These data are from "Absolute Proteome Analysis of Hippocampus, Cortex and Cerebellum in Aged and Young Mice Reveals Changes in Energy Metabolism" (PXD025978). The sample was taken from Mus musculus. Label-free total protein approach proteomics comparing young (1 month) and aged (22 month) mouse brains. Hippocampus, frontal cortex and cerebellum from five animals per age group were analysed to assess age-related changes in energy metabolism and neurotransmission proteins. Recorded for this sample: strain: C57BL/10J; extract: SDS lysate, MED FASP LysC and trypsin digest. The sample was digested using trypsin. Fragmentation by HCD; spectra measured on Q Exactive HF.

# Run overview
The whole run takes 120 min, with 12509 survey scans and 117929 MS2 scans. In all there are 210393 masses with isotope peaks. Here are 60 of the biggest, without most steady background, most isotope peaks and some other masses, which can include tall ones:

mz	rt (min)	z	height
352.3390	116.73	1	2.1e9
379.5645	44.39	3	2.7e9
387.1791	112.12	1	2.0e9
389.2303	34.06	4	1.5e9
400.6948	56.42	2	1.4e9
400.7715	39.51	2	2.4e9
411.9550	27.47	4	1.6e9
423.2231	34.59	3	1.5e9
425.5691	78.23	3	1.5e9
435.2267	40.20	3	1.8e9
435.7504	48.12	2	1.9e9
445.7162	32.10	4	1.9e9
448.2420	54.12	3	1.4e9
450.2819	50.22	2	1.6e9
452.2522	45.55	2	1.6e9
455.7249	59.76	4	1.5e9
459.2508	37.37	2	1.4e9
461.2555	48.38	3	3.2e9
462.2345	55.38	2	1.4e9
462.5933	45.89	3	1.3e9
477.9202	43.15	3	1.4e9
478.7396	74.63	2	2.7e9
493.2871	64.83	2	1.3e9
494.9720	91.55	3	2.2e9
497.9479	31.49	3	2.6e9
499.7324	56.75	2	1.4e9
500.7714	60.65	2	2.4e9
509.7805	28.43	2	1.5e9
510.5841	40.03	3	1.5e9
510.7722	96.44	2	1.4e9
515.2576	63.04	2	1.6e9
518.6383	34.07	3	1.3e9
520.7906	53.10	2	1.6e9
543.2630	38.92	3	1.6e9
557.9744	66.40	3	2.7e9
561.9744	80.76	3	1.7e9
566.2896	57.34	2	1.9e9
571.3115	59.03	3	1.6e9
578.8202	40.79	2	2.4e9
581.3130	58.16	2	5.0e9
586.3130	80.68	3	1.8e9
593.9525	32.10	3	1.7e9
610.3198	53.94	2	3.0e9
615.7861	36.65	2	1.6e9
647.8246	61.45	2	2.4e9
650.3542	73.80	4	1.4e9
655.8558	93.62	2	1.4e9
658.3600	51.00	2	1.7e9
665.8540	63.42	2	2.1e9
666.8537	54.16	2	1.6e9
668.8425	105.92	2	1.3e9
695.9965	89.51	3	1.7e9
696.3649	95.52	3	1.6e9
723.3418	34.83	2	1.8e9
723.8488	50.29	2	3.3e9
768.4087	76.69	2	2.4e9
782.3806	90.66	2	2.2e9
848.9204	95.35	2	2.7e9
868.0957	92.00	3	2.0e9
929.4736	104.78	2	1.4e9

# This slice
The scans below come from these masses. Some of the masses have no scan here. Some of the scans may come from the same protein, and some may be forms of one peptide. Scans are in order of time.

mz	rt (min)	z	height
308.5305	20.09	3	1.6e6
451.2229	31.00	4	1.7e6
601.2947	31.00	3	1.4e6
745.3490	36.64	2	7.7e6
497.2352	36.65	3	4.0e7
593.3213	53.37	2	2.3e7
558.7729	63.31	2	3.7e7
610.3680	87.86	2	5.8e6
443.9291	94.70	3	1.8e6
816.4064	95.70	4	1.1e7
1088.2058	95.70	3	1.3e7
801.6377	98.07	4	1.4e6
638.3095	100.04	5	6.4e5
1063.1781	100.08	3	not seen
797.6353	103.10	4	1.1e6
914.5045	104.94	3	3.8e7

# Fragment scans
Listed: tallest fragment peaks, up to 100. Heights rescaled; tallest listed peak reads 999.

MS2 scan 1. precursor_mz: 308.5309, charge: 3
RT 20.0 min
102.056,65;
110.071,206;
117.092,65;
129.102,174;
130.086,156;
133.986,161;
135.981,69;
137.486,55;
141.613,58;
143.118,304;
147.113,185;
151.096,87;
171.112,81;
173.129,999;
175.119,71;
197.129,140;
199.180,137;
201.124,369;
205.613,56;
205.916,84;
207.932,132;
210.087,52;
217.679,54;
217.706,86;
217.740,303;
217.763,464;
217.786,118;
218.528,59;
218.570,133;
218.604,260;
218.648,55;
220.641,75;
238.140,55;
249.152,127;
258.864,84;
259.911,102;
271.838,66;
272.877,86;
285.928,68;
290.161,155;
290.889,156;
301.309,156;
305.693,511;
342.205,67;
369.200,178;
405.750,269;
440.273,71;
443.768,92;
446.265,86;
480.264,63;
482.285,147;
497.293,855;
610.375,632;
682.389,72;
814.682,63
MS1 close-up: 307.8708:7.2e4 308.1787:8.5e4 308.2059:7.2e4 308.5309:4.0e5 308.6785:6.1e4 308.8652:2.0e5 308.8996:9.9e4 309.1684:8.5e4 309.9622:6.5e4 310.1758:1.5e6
Fragment ions: [(147.113, "y1"), (440.273, "y3"), (220.641, "y3^2"), (497.293, "y4"), (249.152, "y4^2"), (610.375, "y5"), (305.693, "y5^2"), (405.750, "y7^2"), (201.124, "b2"), (129.102, "y1-H2O"), (130.086, "y1-NH3"), (480.264, "y4-NH3"), (173.129, "a2"), (143.118, "int(IG-CO)"), (171.112, "int(IG)"), (110.071, "immonium H")]
Candidate: ISLIGHRK [0.99]

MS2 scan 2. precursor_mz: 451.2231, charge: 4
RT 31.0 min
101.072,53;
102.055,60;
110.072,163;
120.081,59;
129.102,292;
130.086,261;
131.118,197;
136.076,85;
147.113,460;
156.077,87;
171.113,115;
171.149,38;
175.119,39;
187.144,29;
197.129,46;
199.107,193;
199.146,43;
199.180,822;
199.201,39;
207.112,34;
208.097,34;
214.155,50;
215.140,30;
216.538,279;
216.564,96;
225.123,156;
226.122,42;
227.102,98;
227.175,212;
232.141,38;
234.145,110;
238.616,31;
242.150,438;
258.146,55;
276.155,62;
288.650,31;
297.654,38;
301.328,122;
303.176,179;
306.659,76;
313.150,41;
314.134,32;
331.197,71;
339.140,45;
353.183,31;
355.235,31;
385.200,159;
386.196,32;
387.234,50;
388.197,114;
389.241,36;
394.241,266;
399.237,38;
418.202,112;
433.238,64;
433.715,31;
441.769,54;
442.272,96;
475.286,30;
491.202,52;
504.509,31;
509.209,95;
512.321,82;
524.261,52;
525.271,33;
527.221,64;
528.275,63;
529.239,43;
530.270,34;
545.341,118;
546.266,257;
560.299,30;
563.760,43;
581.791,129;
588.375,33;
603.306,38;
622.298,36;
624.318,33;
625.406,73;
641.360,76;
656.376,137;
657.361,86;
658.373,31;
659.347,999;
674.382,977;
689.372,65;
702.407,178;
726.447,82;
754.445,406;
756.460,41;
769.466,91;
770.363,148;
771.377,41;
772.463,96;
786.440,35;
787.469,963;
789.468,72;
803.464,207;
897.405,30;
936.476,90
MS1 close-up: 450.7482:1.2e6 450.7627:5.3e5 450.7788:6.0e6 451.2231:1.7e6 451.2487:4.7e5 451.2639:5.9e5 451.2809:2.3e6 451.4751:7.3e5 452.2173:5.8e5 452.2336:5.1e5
Fragment ions: [(147.113, "y1"), (234.145, "y2"), (331.197, "y3"), (936.476, "y8"), (581.791, "y10^2"), (388.197, "y10^3"), (339.140, "b4"), (527.221, "b6"), (129.102, "y1-H2O"), (130.086, "y1-NH3"), (524.261, "y9-H2O^2"), (509.209, "b6-H2O"), (622.298, "b7-H2O"), (102.055, "immonium E"), (110.072, "immonium H"), (120.081, "immonium F")]
Candidate: GGHSSTLPESFENKPSK [0.85]

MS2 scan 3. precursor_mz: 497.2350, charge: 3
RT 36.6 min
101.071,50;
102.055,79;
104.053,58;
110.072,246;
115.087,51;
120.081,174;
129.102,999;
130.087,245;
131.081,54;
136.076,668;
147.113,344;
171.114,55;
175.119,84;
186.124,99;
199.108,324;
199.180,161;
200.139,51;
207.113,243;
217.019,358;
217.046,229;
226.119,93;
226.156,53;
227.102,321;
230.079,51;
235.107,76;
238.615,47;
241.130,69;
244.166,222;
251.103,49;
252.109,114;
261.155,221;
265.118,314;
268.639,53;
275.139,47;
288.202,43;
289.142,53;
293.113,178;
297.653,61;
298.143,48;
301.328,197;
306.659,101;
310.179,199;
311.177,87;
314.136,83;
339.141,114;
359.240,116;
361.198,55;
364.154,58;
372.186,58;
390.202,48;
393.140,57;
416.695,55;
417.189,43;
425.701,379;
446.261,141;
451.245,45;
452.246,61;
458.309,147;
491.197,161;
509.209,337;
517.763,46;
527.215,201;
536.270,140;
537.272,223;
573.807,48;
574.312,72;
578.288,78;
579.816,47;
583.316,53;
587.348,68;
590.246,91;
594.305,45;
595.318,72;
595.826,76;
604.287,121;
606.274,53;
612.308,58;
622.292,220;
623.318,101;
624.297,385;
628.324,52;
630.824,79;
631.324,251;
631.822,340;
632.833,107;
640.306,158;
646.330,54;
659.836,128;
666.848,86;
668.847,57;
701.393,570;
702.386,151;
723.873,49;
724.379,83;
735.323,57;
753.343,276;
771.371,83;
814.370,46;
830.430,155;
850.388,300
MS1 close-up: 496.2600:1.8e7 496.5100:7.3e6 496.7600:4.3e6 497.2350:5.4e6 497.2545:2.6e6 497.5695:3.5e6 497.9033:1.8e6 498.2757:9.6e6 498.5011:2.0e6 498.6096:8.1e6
Against scan 2, this peptide measures about 312.18 Da lighter. Recurring here: scan 2's b4, b6 and y1. Moved by the same mass, divided by the ion's charge: scan 2's y8 to 624.297 (y5 here), y10^2 to 425.701 (y7^2 here).
Fragment ions: [(147.113, "y1"), (261.155, "y2"), (131.081, "y2^2"), (390.202, "y3"), (537.272, "y4"), (624.297, "y5"), (753.343, "y6"), (850.388, "y7"), (425.701, "y7^2"), (252.109, "b3"), (339.141, "b4"), (527.215, "b6"), (640.306, "b7"), (129.102, "y1-H2O"), (130.087, "y1-NH3"), (372.186, "y3-H2O"), (735.323, "y6-H2O"), (416.695, "y7-H2O^2"), (417.189, "y7-NH3^2"), (509.209, "b6-H2O"), (622.292, "b7-H2O"), (606.274, "b12-H2O^2"), (612.308, "a7"), (314.136, "int(PES)"), (590.246, "int(PESFE)"), (102.055, "immonium E"), (110.072, "immonium H"), (120.081, "immonium F")]
Candidate: GGHSSTLPESFENK [0.99]

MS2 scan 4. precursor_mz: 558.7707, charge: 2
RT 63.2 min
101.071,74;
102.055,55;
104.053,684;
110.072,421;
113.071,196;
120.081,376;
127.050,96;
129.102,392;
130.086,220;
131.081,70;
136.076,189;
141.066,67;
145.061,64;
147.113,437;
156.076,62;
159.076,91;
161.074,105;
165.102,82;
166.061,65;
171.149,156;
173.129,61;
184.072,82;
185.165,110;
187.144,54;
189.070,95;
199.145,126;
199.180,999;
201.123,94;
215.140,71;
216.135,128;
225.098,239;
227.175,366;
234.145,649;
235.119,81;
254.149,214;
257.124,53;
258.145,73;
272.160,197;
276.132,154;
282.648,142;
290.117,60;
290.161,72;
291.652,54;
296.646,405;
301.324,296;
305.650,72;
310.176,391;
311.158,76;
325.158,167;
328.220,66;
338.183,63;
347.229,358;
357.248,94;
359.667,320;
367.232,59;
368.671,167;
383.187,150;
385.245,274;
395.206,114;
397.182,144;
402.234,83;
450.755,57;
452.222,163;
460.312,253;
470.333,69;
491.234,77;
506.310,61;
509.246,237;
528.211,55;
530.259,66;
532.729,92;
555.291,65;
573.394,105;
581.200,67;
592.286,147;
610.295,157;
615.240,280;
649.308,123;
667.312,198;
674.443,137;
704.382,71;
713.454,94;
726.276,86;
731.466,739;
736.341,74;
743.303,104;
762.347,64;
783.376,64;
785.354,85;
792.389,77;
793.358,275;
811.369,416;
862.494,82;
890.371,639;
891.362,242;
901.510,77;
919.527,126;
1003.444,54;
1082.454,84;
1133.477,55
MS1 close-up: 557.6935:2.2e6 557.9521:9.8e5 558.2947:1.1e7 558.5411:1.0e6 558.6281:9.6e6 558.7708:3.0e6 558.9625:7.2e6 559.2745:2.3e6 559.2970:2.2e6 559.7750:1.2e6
Fragment ions: [(147.113, "y1"), (310.176, "y2"), (528.211, "y4"), (615.240, "y5"), (743.303, "y6"), (890.371, "y7"), (227.175, "b2"), (129.102, "y1-H2O"), (130.086, "y1-NH3"), (726.276, "y6-NH3"), (199.180, "a2"), (101.071, "immonium Q"), (120.081, "immonium F"), (136.076, "immonium Y")]
Candidate: LIFQSCDYK [0.99]

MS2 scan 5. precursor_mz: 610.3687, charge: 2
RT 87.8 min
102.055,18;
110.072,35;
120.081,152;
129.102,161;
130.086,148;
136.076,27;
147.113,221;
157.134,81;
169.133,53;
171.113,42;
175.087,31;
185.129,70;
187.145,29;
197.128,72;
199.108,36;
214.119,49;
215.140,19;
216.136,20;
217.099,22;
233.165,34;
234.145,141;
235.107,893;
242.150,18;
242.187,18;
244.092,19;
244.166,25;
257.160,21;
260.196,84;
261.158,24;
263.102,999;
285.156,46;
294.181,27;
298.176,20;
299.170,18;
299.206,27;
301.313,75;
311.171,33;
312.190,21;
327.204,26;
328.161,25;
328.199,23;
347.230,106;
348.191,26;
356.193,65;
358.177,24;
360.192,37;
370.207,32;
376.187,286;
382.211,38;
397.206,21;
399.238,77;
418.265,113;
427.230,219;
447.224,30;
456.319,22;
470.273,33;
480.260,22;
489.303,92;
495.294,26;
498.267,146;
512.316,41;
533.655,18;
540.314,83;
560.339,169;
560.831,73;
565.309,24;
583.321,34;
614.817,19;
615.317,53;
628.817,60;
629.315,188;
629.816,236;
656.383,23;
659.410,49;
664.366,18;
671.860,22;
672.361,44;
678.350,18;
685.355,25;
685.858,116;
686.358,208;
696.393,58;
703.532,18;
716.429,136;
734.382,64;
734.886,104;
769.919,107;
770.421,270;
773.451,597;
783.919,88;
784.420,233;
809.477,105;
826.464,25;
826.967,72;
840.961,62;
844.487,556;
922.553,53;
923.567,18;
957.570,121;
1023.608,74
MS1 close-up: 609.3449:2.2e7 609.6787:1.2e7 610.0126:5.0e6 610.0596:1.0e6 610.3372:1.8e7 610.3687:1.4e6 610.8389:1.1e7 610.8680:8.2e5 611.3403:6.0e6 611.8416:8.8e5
Fragment ions: [(147.113, "y1"), (397.206, "y3"), (696.393, "y6"), (809.477, "y7"), (922.553, "y8"), (1023.608, "y9"), (560.831, "y10^2"), (197.128, "b2"), (298.176, "b3"), (129.102, "y1-H2O"), (130.086, "y1-NH3"), (169.133, "a2"), (136.076, "immonium Y")]
Candidate: VPTIILSVSYK [0.90]
Likely interfering peptide: DFLAGGVAAAISK [z=2] - y2 234.145, b2 263.102, y3 347.230, b3 376.187, y4 418.265, b4 447.224, y5 489.303, y6 560.339, y7 659.410, y8 716.429, y9 773.451, y10 844.487, y11 957.570

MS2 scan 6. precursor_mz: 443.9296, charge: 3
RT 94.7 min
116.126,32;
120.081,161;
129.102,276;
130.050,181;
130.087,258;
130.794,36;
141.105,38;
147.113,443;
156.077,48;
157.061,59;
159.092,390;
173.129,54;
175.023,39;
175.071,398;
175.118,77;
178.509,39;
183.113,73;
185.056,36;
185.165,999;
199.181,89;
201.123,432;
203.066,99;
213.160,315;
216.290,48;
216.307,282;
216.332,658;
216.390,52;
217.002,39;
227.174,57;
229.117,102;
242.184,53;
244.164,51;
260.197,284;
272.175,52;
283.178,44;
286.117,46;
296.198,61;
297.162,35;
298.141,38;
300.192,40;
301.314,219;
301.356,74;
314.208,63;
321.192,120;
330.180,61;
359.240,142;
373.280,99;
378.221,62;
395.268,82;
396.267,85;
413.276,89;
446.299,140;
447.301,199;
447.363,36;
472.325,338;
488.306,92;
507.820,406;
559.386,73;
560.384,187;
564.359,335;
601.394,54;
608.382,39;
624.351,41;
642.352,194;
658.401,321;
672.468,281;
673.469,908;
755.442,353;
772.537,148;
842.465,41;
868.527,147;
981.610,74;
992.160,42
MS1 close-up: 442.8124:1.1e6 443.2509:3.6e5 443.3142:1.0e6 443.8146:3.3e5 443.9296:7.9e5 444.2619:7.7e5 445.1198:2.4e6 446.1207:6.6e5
Fragment ions: [(147.113, "y1"), (260.197, "y2"), (373.280, "y3"), (488.306, "y4"), (601.394, "y5"), (507.820, "y9^2"), (564.359, "y10^2"), (203.066, "b2"), (842.465, "b8"), (129.102, "y1-H2O"), (130.087, "y1-NH3"), (242.184, "y2-H2O"), (185.056, "b2-H2O"), (298.141, "b3-H2O"), (175.071, "a2"), (296.198, "int(TVL-H2O)"), (314.208, "int(TVL)")]
Candidate: DSLGRTVLDILK [0.99]

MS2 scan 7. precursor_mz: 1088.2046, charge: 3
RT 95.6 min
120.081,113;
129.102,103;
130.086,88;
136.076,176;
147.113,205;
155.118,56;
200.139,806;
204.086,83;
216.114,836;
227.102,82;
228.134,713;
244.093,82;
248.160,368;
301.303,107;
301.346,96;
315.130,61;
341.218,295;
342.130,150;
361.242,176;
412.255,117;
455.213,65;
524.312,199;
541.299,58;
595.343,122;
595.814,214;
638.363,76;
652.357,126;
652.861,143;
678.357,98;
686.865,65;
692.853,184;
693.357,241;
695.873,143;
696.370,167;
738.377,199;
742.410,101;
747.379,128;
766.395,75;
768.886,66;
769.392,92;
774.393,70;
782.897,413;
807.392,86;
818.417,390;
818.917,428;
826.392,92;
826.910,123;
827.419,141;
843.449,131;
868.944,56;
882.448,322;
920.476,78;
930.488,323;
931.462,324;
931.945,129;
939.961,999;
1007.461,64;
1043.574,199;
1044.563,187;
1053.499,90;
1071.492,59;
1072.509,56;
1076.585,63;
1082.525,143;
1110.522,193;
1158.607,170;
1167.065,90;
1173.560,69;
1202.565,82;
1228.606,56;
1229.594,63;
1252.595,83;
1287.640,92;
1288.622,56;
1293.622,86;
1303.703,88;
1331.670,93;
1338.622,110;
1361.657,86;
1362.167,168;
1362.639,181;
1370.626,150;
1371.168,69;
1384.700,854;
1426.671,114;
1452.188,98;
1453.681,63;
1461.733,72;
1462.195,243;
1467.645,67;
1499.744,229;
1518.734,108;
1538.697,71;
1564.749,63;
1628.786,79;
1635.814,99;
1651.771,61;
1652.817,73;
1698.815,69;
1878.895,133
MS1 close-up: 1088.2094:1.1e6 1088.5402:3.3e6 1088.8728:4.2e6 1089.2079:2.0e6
Fragment ions: [(147.113, "y1"), (248.160, "y2"), (361.242, "y3"), (524.312, "y4"), (595.343, "y5"), (742.410, "y6"), (843.449, "y7"), (930.488, "y8"), (1043.574, "y9"), (1158.607, "y10"), (1287.640, "y11"), (1384.700, "y12"), (692.853, "y12^2"), (1499.744, "y13"), (1698.815, "y15"), (1228.606, "y22^2"), (1361.657, "y24^2"), (228.134, "b2"), (341.218, "b3"), (412.255, "b4"), (541.299, "b5"), (678.357, "b6"), (807.392, "b7"), (920.476, "b8"), (1076.585, "b9"), (595.814, "b10^2"), (1303.703, "b11"), (652.357, "b11^2"), (695.873, "b12^2"), (747.379, "b13^2"), (782.897, "b14^2"), (1635.814, "b15"), (818.417, "b15^2"), (882.448, "b16^2"), (1878.895, "b17"), (939.961, "b17^2"), (1110.522, "b20^2"), (1167.065, "b21^2"), (129.102, "y1-H2O"), (130.086, "y1-NH3"), (686.865, "b12-H2O^2"), (738.377, "b13-H2O^2"), (774.393, "b14-NH3^2"), (1252.595, "b23-NH3^2"), (200.139, "a2"), (1082.525, "parent-NH3^3"), (227.102, "int(PE)"), (244.093, "int(QD)"), (315.130, "int(AQD)"), (342.130, "int(DPE)"), (455.213, "int(PEDL)"), (120.081, "immonium F"), (136.076, "immonium Y"), (652.861, "b11^2 13C"), (693.357, "y12^2 13C"), (696.370, "b12^2 13C"), (818.917, "b15^2 13C"), (1362.167, "y24^2 13C")]
Candidate: NIIAEHEIRNISCAAQDPEDLSTFAYITK [0.99]

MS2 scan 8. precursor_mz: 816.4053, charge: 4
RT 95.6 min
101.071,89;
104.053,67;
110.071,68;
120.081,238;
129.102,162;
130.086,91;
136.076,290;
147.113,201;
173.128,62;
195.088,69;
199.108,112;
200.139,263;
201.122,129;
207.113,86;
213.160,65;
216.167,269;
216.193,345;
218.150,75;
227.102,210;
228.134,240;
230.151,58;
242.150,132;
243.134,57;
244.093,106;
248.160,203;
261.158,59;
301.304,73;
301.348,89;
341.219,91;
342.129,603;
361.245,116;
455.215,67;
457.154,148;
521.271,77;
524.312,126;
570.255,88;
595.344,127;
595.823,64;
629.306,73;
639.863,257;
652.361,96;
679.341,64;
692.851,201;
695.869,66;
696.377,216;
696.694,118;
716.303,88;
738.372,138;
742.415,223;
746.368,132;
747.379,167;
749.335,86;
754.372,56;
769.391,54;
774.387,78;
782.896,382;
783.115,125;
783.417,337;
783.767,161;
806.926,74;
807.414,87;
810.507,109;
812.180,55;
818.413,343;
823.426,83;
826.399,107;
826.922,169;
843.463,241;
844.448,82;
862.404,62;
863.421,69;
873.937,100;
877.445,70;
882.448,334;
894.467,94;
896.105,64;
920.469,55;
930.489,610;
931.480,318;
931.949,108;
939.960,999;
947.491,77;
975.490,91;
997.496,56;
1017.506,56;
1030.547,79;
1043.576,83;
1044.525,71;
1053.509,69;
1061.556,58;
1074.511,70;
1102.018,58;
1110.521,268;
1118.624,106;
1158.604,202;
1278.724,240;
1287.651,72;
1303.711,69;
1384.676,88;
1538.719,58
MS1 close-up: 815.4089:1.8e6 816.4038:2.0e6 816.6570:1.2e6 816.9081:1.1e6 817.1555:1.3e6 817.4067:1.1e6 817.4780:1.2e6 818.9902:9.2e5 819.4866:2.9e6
Same neutral mass as scan 7, in a different charge state and at about the same time. The peaks in common include that scan's y5, y6, y7, y8, y9, y10, y11 and y12^2.
Fragment ions: [(147.113, "y1"), (248.160, "y2"), (361.245, "y3"), (524.312, "y4"), (595.344, "y5"), (742.415, "y6"), (843.463, "y7"), (930.489, "y8"), (1043.576, "y9"), (1158.604, "y10"), (1287.651, "y11"), (692.851, "y12^2"), (228.134, "b2"), (341.219, "b3"), (595.823, "b10^2"), (1303.711, "b11"), (652.361, "b11^2"), (695.869, "b12^2"), (747.379, "b13^2"), (782.896, "b14^2"), (818.413, "b15^2"), (882.448, "b16^2"), (939.960, "b17^2"), (1110.521, "b20^2"), (129.102, "y1-H2O"), (130.086, "y1-NH3"), (230.151, "y2-H2O"), (738.372, "b13-H2O^2"), (774.387, "b14-NH3^2"), (873.937, "b16-NH3^2"), (1102.018, "b20-NH3^2"), (200.139, "a2"), (173.128, "int(IS-CO)"), (199.108, "int(PE-CO)"), (201.122, "int(IS)"), (227.102, "int(PE)"), (243.134, "int(EI)"), (244.093, "int(QD)"), (342.129, "int(DPE)"), (455.215, "int(PEDL)"), (457.154, "int(DPED)"), (101.071, "immonium Q"), (110.071, "immonium H"), (120.081, "immonium F"), (136.076, "immonium Y")]
Candidate: NIIAEHEIRNISCAAQDPEDLSTFAYITK [0.99]

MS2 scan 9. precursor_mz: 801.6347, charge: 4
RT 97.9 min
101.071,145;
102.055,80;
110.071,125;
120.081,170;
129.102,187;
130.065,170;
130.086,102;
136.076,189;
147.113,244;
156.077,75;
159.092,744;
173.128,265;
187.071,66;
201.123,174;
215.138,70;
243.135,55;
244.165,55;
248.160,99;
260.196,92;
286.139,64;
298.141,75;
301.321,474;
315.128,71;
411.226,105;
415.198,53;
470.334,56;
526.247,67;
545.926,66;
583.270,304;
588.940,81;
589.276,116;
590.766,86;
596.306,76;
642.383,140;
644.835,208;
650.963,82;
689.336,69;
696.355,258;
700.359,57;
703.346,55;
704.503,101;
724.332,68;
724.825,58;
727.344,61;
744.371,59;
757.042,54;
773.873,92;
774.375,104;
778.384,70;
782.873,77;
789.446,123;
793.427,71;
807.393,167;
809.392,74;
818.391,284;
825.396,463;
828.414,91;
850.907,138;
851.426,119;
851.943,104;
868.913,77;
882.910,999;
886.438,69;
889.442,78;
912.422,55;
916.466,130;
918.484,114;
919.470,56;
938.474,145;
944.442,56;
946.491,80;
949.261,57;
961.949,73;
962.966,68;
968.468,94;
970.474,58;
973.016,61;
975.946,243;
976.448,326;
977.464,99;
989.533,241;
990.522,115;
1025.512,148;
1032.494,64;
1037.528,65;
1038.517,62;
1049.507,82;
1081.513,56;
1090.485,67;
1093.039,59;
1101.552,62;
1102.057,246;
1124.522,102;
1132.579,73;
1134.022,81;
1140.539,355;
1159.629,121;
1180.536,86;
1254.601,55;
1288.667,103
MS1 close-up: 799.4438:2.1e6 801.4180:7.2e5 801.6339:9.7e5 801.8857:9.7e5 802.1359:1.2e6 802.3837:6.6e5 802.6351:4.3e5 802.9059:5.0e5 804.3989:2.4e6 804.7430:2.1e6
Fragment ions: [(147.113, "y1"), (248.160, "y2"), (411.226, "y3"), (526.247, "y4"), (583.270, "y5"), (696.355, "y6"), (825.396, "y7"), (938.474, "y8"), (1025.512, "y9"), (1140.539, "y10"), (1180.536, "b10"), (590.766, "b10^2"), (782.873, "b14^2"), (818.391, "b15^2"), (545.926, "b15^3"), (882.910, "b16^2"), (588.940, "b16^3"), (975.946, "b17^2"), (650.963, "b17^3"), (1032.494, "b18^2"), (1254.601, "b22^2"), (129.102, "y1-H2O"), (130.086, "y1-NH3"), (807.393, "y7-H2O"), (724.332, "b13-H2O^2"), (724.825, "b13-NH3^2"), (773.873, "b14-H2O^2"), (809.392, "b15-H2O^2"), (1124.522, "b20-H2O^2"), (173.128, "int(SI-CO)"), (201.123, "int(SI)"), (215.138, "int(IE-CO)"), (243.135, "int(IE)"), (286.139, "int(PTS)"), (415.198, "int(WLD)"), (102.055, "immonium E"), (110.071, "immonium H"), (136.076, "immonium Y"), (159.092, "immonium W"), (589.276, "b16^3 13C"), (774.375, "b14-H2O^2 13C"), (976.448, "b17^2 13C")]
Candidate: M[+15.9949]RPIGHDGYHPTSVAEWLDSIELGDYTK [0.99]
Likely interfering peptide: DAQEGLAEFPDGLIK [z=2] - b2 187.071, y2 260.196, b3 315.128, y6 642.383, y7 789.446, y9 989.533, y11 1159.629

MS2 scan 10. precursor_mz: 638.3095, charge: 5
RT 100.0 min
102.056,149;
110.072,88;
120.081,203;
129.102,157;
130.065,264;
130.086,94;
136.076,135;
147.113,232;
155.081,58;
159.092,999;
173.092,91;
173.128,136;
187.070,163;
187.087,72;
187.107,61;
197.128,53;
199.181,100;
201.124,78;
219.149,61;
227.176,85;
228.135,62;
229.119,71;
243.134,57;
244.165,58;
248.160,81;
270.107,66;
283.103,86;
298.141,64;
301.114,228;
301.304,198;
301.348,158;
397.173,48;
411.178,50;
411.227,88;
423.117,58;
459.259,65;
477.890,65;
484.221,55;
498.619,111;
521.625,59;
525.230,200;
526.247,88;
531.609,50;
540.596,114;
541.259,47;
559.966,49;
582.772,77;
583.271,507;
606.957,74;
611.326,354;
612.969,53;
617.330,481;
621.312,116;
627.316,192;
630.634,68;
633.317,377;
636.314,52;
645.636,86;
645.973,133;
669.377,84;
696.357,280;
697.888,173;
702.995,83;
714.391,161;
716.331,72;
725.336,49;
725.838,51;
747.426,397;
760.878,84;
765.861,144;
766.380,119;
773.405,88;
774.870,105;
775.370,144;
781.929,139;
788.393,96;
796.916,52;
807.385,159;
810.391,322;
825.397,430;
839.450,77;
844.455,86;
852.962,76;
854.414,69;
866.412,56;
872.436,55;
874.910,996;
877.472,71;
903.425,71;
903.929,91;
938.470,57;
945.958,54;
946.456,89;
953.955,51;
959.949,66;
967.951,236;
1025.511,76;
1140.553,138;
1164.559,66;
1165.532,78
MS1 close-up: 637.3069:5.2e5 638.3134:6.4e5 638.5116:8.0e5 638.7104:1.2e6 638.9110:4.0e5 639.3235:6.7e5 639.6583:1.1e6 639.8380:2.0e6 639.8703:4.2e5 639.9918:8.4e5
Relative to scan 9, this peptide measures about 16.00 Da lighter. The peaks in common include scan 9's y3, y4, y5, y6, y7, y8, y9 and y10. Shifted by that mass, divided by the ion's charge: that scan's b10^2 to 582.772, b14^2 to 774.870, b15^2 to 810.391, b15^3 to 540.596, b16^2 to 874.910.
Fragment ions: [(147.113, "y1"), (248.160, "y2"), (411.227, "y3"), (526.247, "y4"), (583.271, "y5"), (696.357, "y6"), (825.397, "y7"), (938.470, "y8"), (1025.511, "y9"), (1140.553, "y10"), (627.316, "y11^2"), (775.370, "y20^3"), (807.385, "b7"), (582.772, "b10^2"), (725.336, "b13^2"), (774.870, "b14^2"), (810.391, "b15^2"), (540.596, "b15^3"), (874.910, "b16^2"), (967.951, "b17^2"), (645.636, "b17^3"), (129.102, "y1-H2O"), (130.086, "y1-NH3"), (716.331, "b13-H2O^2"), (765.861, "b14-H2O^2"), (173.128, "int(SI-CO)"), (187.107, "int(SV)"), (201.124, "int(SI)"), (229.119, "int(LD)"), (243.134, "int(IE)"), (102.056, "immonium E"), (110.072, "immonium H"), (136.076, "immonium Y"), (159.092, "immonium W"), (645.973, "b17^3 13C"), (725.838, "b13^2 13C")]
Candidate: MRPIGHDGYHPTSVAEWLDSIELGDYTK [0.99]

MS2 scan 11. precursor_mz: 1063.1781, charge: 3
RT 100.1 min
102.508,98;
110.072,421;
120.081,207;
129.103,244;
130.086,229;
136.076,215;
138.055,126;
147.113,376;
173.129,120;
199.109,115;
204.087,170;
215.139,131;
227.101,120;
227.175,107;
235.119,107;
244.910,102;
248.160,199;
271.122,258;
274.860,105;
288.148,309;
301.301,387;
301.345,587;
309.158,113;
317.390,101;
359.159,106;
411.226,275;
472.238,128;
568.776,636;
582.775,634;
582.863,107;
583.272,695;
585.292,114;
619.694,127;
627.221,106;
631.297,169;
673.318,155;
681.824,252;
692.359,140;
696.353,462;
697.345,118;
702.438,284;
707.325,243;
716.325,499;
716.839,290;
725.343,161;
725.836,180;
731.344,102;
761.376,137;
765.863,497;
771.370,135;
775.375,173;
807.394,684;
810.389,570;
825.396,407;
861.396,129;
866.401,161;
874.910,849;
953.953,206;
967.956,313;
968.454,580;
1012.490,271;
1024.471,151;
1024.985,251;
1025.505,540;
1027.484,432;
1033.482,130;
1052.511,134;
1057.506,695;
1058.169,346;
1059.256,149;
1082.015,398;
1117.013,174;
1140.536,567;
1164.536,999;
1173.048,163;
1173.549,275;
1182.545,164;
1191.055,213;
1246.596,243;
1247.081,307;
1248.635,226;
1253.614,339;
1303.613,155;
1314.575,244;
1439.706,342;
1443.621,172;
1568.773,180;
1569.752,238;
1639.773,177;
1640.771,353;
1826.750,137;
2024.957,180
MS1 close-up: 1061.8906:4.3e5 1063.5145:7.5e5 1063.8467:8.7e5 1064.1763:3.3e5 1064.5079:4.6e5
Same neutral mass as scan 10, in a different charge state and at about the same time. Recurring here: that scan's y1, y2, y3, y5, y6, y7, y9 and y10.
Fragment ions: [(147.113, "y1"), (248.160, "y2"), (411.226, "y3"), (583.272, "y5"), (696.353, "y6"), (825.396, "y7"), (1025.505, "y9"), (1140.536, "y10"), (1253.614, "y11"), (1439.706, "y12"), (1568.773, "y13"), (1639.773, "y14"), (1012.490, "y18^2"), (1191.055, "y21^2"), (288.148, "b2"), (692.359, "b6"), (807.394, "b7"), (1027.484, "b9"), (1164.536, "b10"), (582.775, "b10^2"), (631.297, "b11^2"), (681.824, "b12^2"), (725.343, "b13^2"), (810.389, "b15^2"), (874.910, "b16^2"), (967.956, "b17^2"), (1082.015, "b19^2"), (1246.596, "b22^2"), (129.103, "y1-H2O"), (130.086, "y1-NH3"), (1182.545, "y21-NH3^2"), (271.122, "b2-NH3"), (673.318, "b12-NH3^2"), (716.325, "b13-H2O^2"), (765.863, "b14-H2O^2"), (866.401, "b16-NH3^2"), (1117.013, "b20-NH3^2"), (1173.048, "b21-H2O^2"), (1173.549, "b21-NH3^2"), (1057.506, "parent-NH3^3"), (199.109, "int(PT)"), (235.119, "int(HP)"), (110.072, "immonium H"), (136.076, "immonium Y"), (968.454, "b17^2 13C")]
Candidate: MRPIGHDGYHPTSVAEWLDSIELGDYTK [0.99]

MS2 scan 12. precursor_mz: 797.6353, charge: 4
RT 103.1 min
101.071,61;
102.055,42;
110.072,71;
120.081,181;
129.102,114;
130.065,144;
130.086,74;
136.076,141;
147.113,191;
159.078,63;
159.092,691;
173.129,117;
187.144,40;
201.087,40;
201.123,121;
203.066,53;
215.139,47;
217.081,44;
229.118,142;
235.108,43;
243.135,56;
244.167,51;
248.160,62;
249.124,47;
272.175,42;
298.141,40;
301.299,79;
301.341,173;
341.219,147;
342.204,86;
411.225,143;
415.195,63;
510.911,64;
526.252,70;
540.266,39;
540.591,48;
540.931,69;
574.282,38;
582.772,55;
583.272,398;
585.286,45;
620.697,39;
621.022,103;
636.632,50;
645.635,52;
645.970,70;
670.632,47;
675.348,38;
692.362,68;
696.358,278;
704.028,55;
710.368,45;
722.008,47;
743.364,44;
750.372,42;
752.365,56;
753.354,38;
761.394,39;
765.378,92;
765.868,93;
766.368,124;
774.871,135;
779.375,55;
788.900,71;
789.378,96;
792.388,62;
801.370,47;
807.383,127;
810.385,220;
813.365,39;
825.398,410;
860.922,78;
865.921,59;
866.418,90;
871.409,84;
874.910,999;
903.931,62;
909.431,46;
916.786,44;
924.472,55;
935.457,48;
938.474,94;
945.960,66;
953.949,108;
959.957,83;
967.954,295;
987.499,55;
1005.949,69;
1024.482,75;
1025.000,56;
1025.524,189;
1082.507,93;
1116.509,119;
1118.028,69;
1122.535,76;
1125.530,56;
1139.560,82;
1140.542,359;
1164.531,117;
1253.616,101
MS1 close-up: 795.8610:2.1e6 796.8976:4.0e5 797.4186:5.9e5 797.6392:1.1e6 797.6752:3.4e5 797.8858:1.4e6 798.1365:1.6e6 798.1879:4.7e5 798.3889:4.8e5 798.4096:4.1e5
The same neutral mass as scan 11, in a different charge state, but 3 min later. The peaks in common include that scan's y2, y3, y5, y6, y7, y9, y10 and y11.
Fragment ions: [(147.113, "y1"), (248.160, "y2"), (411.225, "y3"), (526.252, "y4"), (583.272, "y5"), (696.358, "y6"), (825.398, "y7"), (938.474, "y8"), (1025.524, "y9"), (1140.542, "y10"), (1253.616, "y11"), (692.362, "b6"), (807.383, "b7"), (1164.531, "b10"), (582.772, "b10^2"), (774.871, "b14^2"), (810.385, "b15^2"), (540.591, "b15^3"), (874.910, "b16^2"), (967.954, "b17^2"), (645.635, "b17^3"), (1024.482, "b18^2"), (1125.530, "b20^2"), (129.102, "y1-H2O"), (130.086, "y1-NH3"), (1122.535, "y10-H2O"), (860.922, "y15-H2O^2"), (675.348, "b6-NH3"), (789.378, "b7-H2O"), (765.868, "b14-H2O^2"), (766.368, "b14-NH3^2"), (801.370, "b15-H2O^2"), (865.921, "b16-H2O^2"), (1116.509, "b20-H2O^2"), (173.129, "int(SI-CO)"), (201.087, "int(AE)"), (201.123, "int(SI)"), (203.066, "int(DS)"), (215.139, "int(IE-CO)"), (229.118, "int(LD)"), (243.135, "int(IE)"), (415.195, "int(WLD)"), (585.286, "int(PTSVAE)"), (102.055, "immonium E"), (110.072, "immonium H"), (136.076, "immonium Y"), (159.092, "immonium W"), (645.970, "b17^3 13C"), (866.418, "b16-H2O^2 13C")]
Candidate: MRPIGHDGYHPTSVAEWLDSIELGDYTK [0.99]

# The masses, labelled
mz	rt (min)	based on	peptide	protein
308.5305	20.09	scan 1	ISLIGHRK	Anks1b
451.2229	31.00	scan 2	GGHSSTLPESFENKPSK	Anks1b
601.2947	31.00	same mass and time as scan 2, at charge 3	GGHSSTLPESFENKPSK	Anks1b
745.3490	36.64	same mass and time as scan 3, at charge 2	GGHSSTLPESFENK	Anks1b
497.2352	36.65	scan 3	GGHSSTLPESFENK	Anks1b
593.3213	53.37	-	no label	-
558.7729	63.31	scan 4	LIFQSCDYK	Anks1b
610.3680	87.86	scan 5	VPTIILSVSYK	Anks1b
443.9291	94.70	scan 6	DSLGRTVLDILK	Anks1b
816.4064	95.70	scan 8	NIIAEHEIRNISCAAQDPEDLSTFAYITK	Anks1b
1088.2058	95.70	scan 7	NIIAEHEIRNISCAAQDPEDLSTFAYITK	Anks1b
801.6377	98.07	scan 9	M[+15.9949]RPIGHDGYHPTSVAEWLDSIELGDYTK	Anks1b
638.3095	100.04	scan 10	MRPIGHDGYHPTSVAEWLDSIELGDYTK	Anks1b
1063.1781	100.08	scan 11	MRPIGHDGYHPTSVAEWLDSIELGDYTK	Anks1b
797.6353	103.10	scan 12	MRPIGHDGYHPTSVAEWLDSIELGDYTK	Anks1b
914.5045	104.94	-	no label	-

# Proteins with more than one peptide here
- Scans 1, 2, 3, 4, 5, 6, 7, 8, 9, 10, 11 and 12: 8 peptides of Ankyrin repeat and sterile alpha motif domain-containing protein 1B (Anks1b, Q8BIZ1). These scans cover residues 256-267, 875-902, 929-936, 1054-1062, 1101-1111, 1122-1150 and 1194-1210 of its 1259 residues.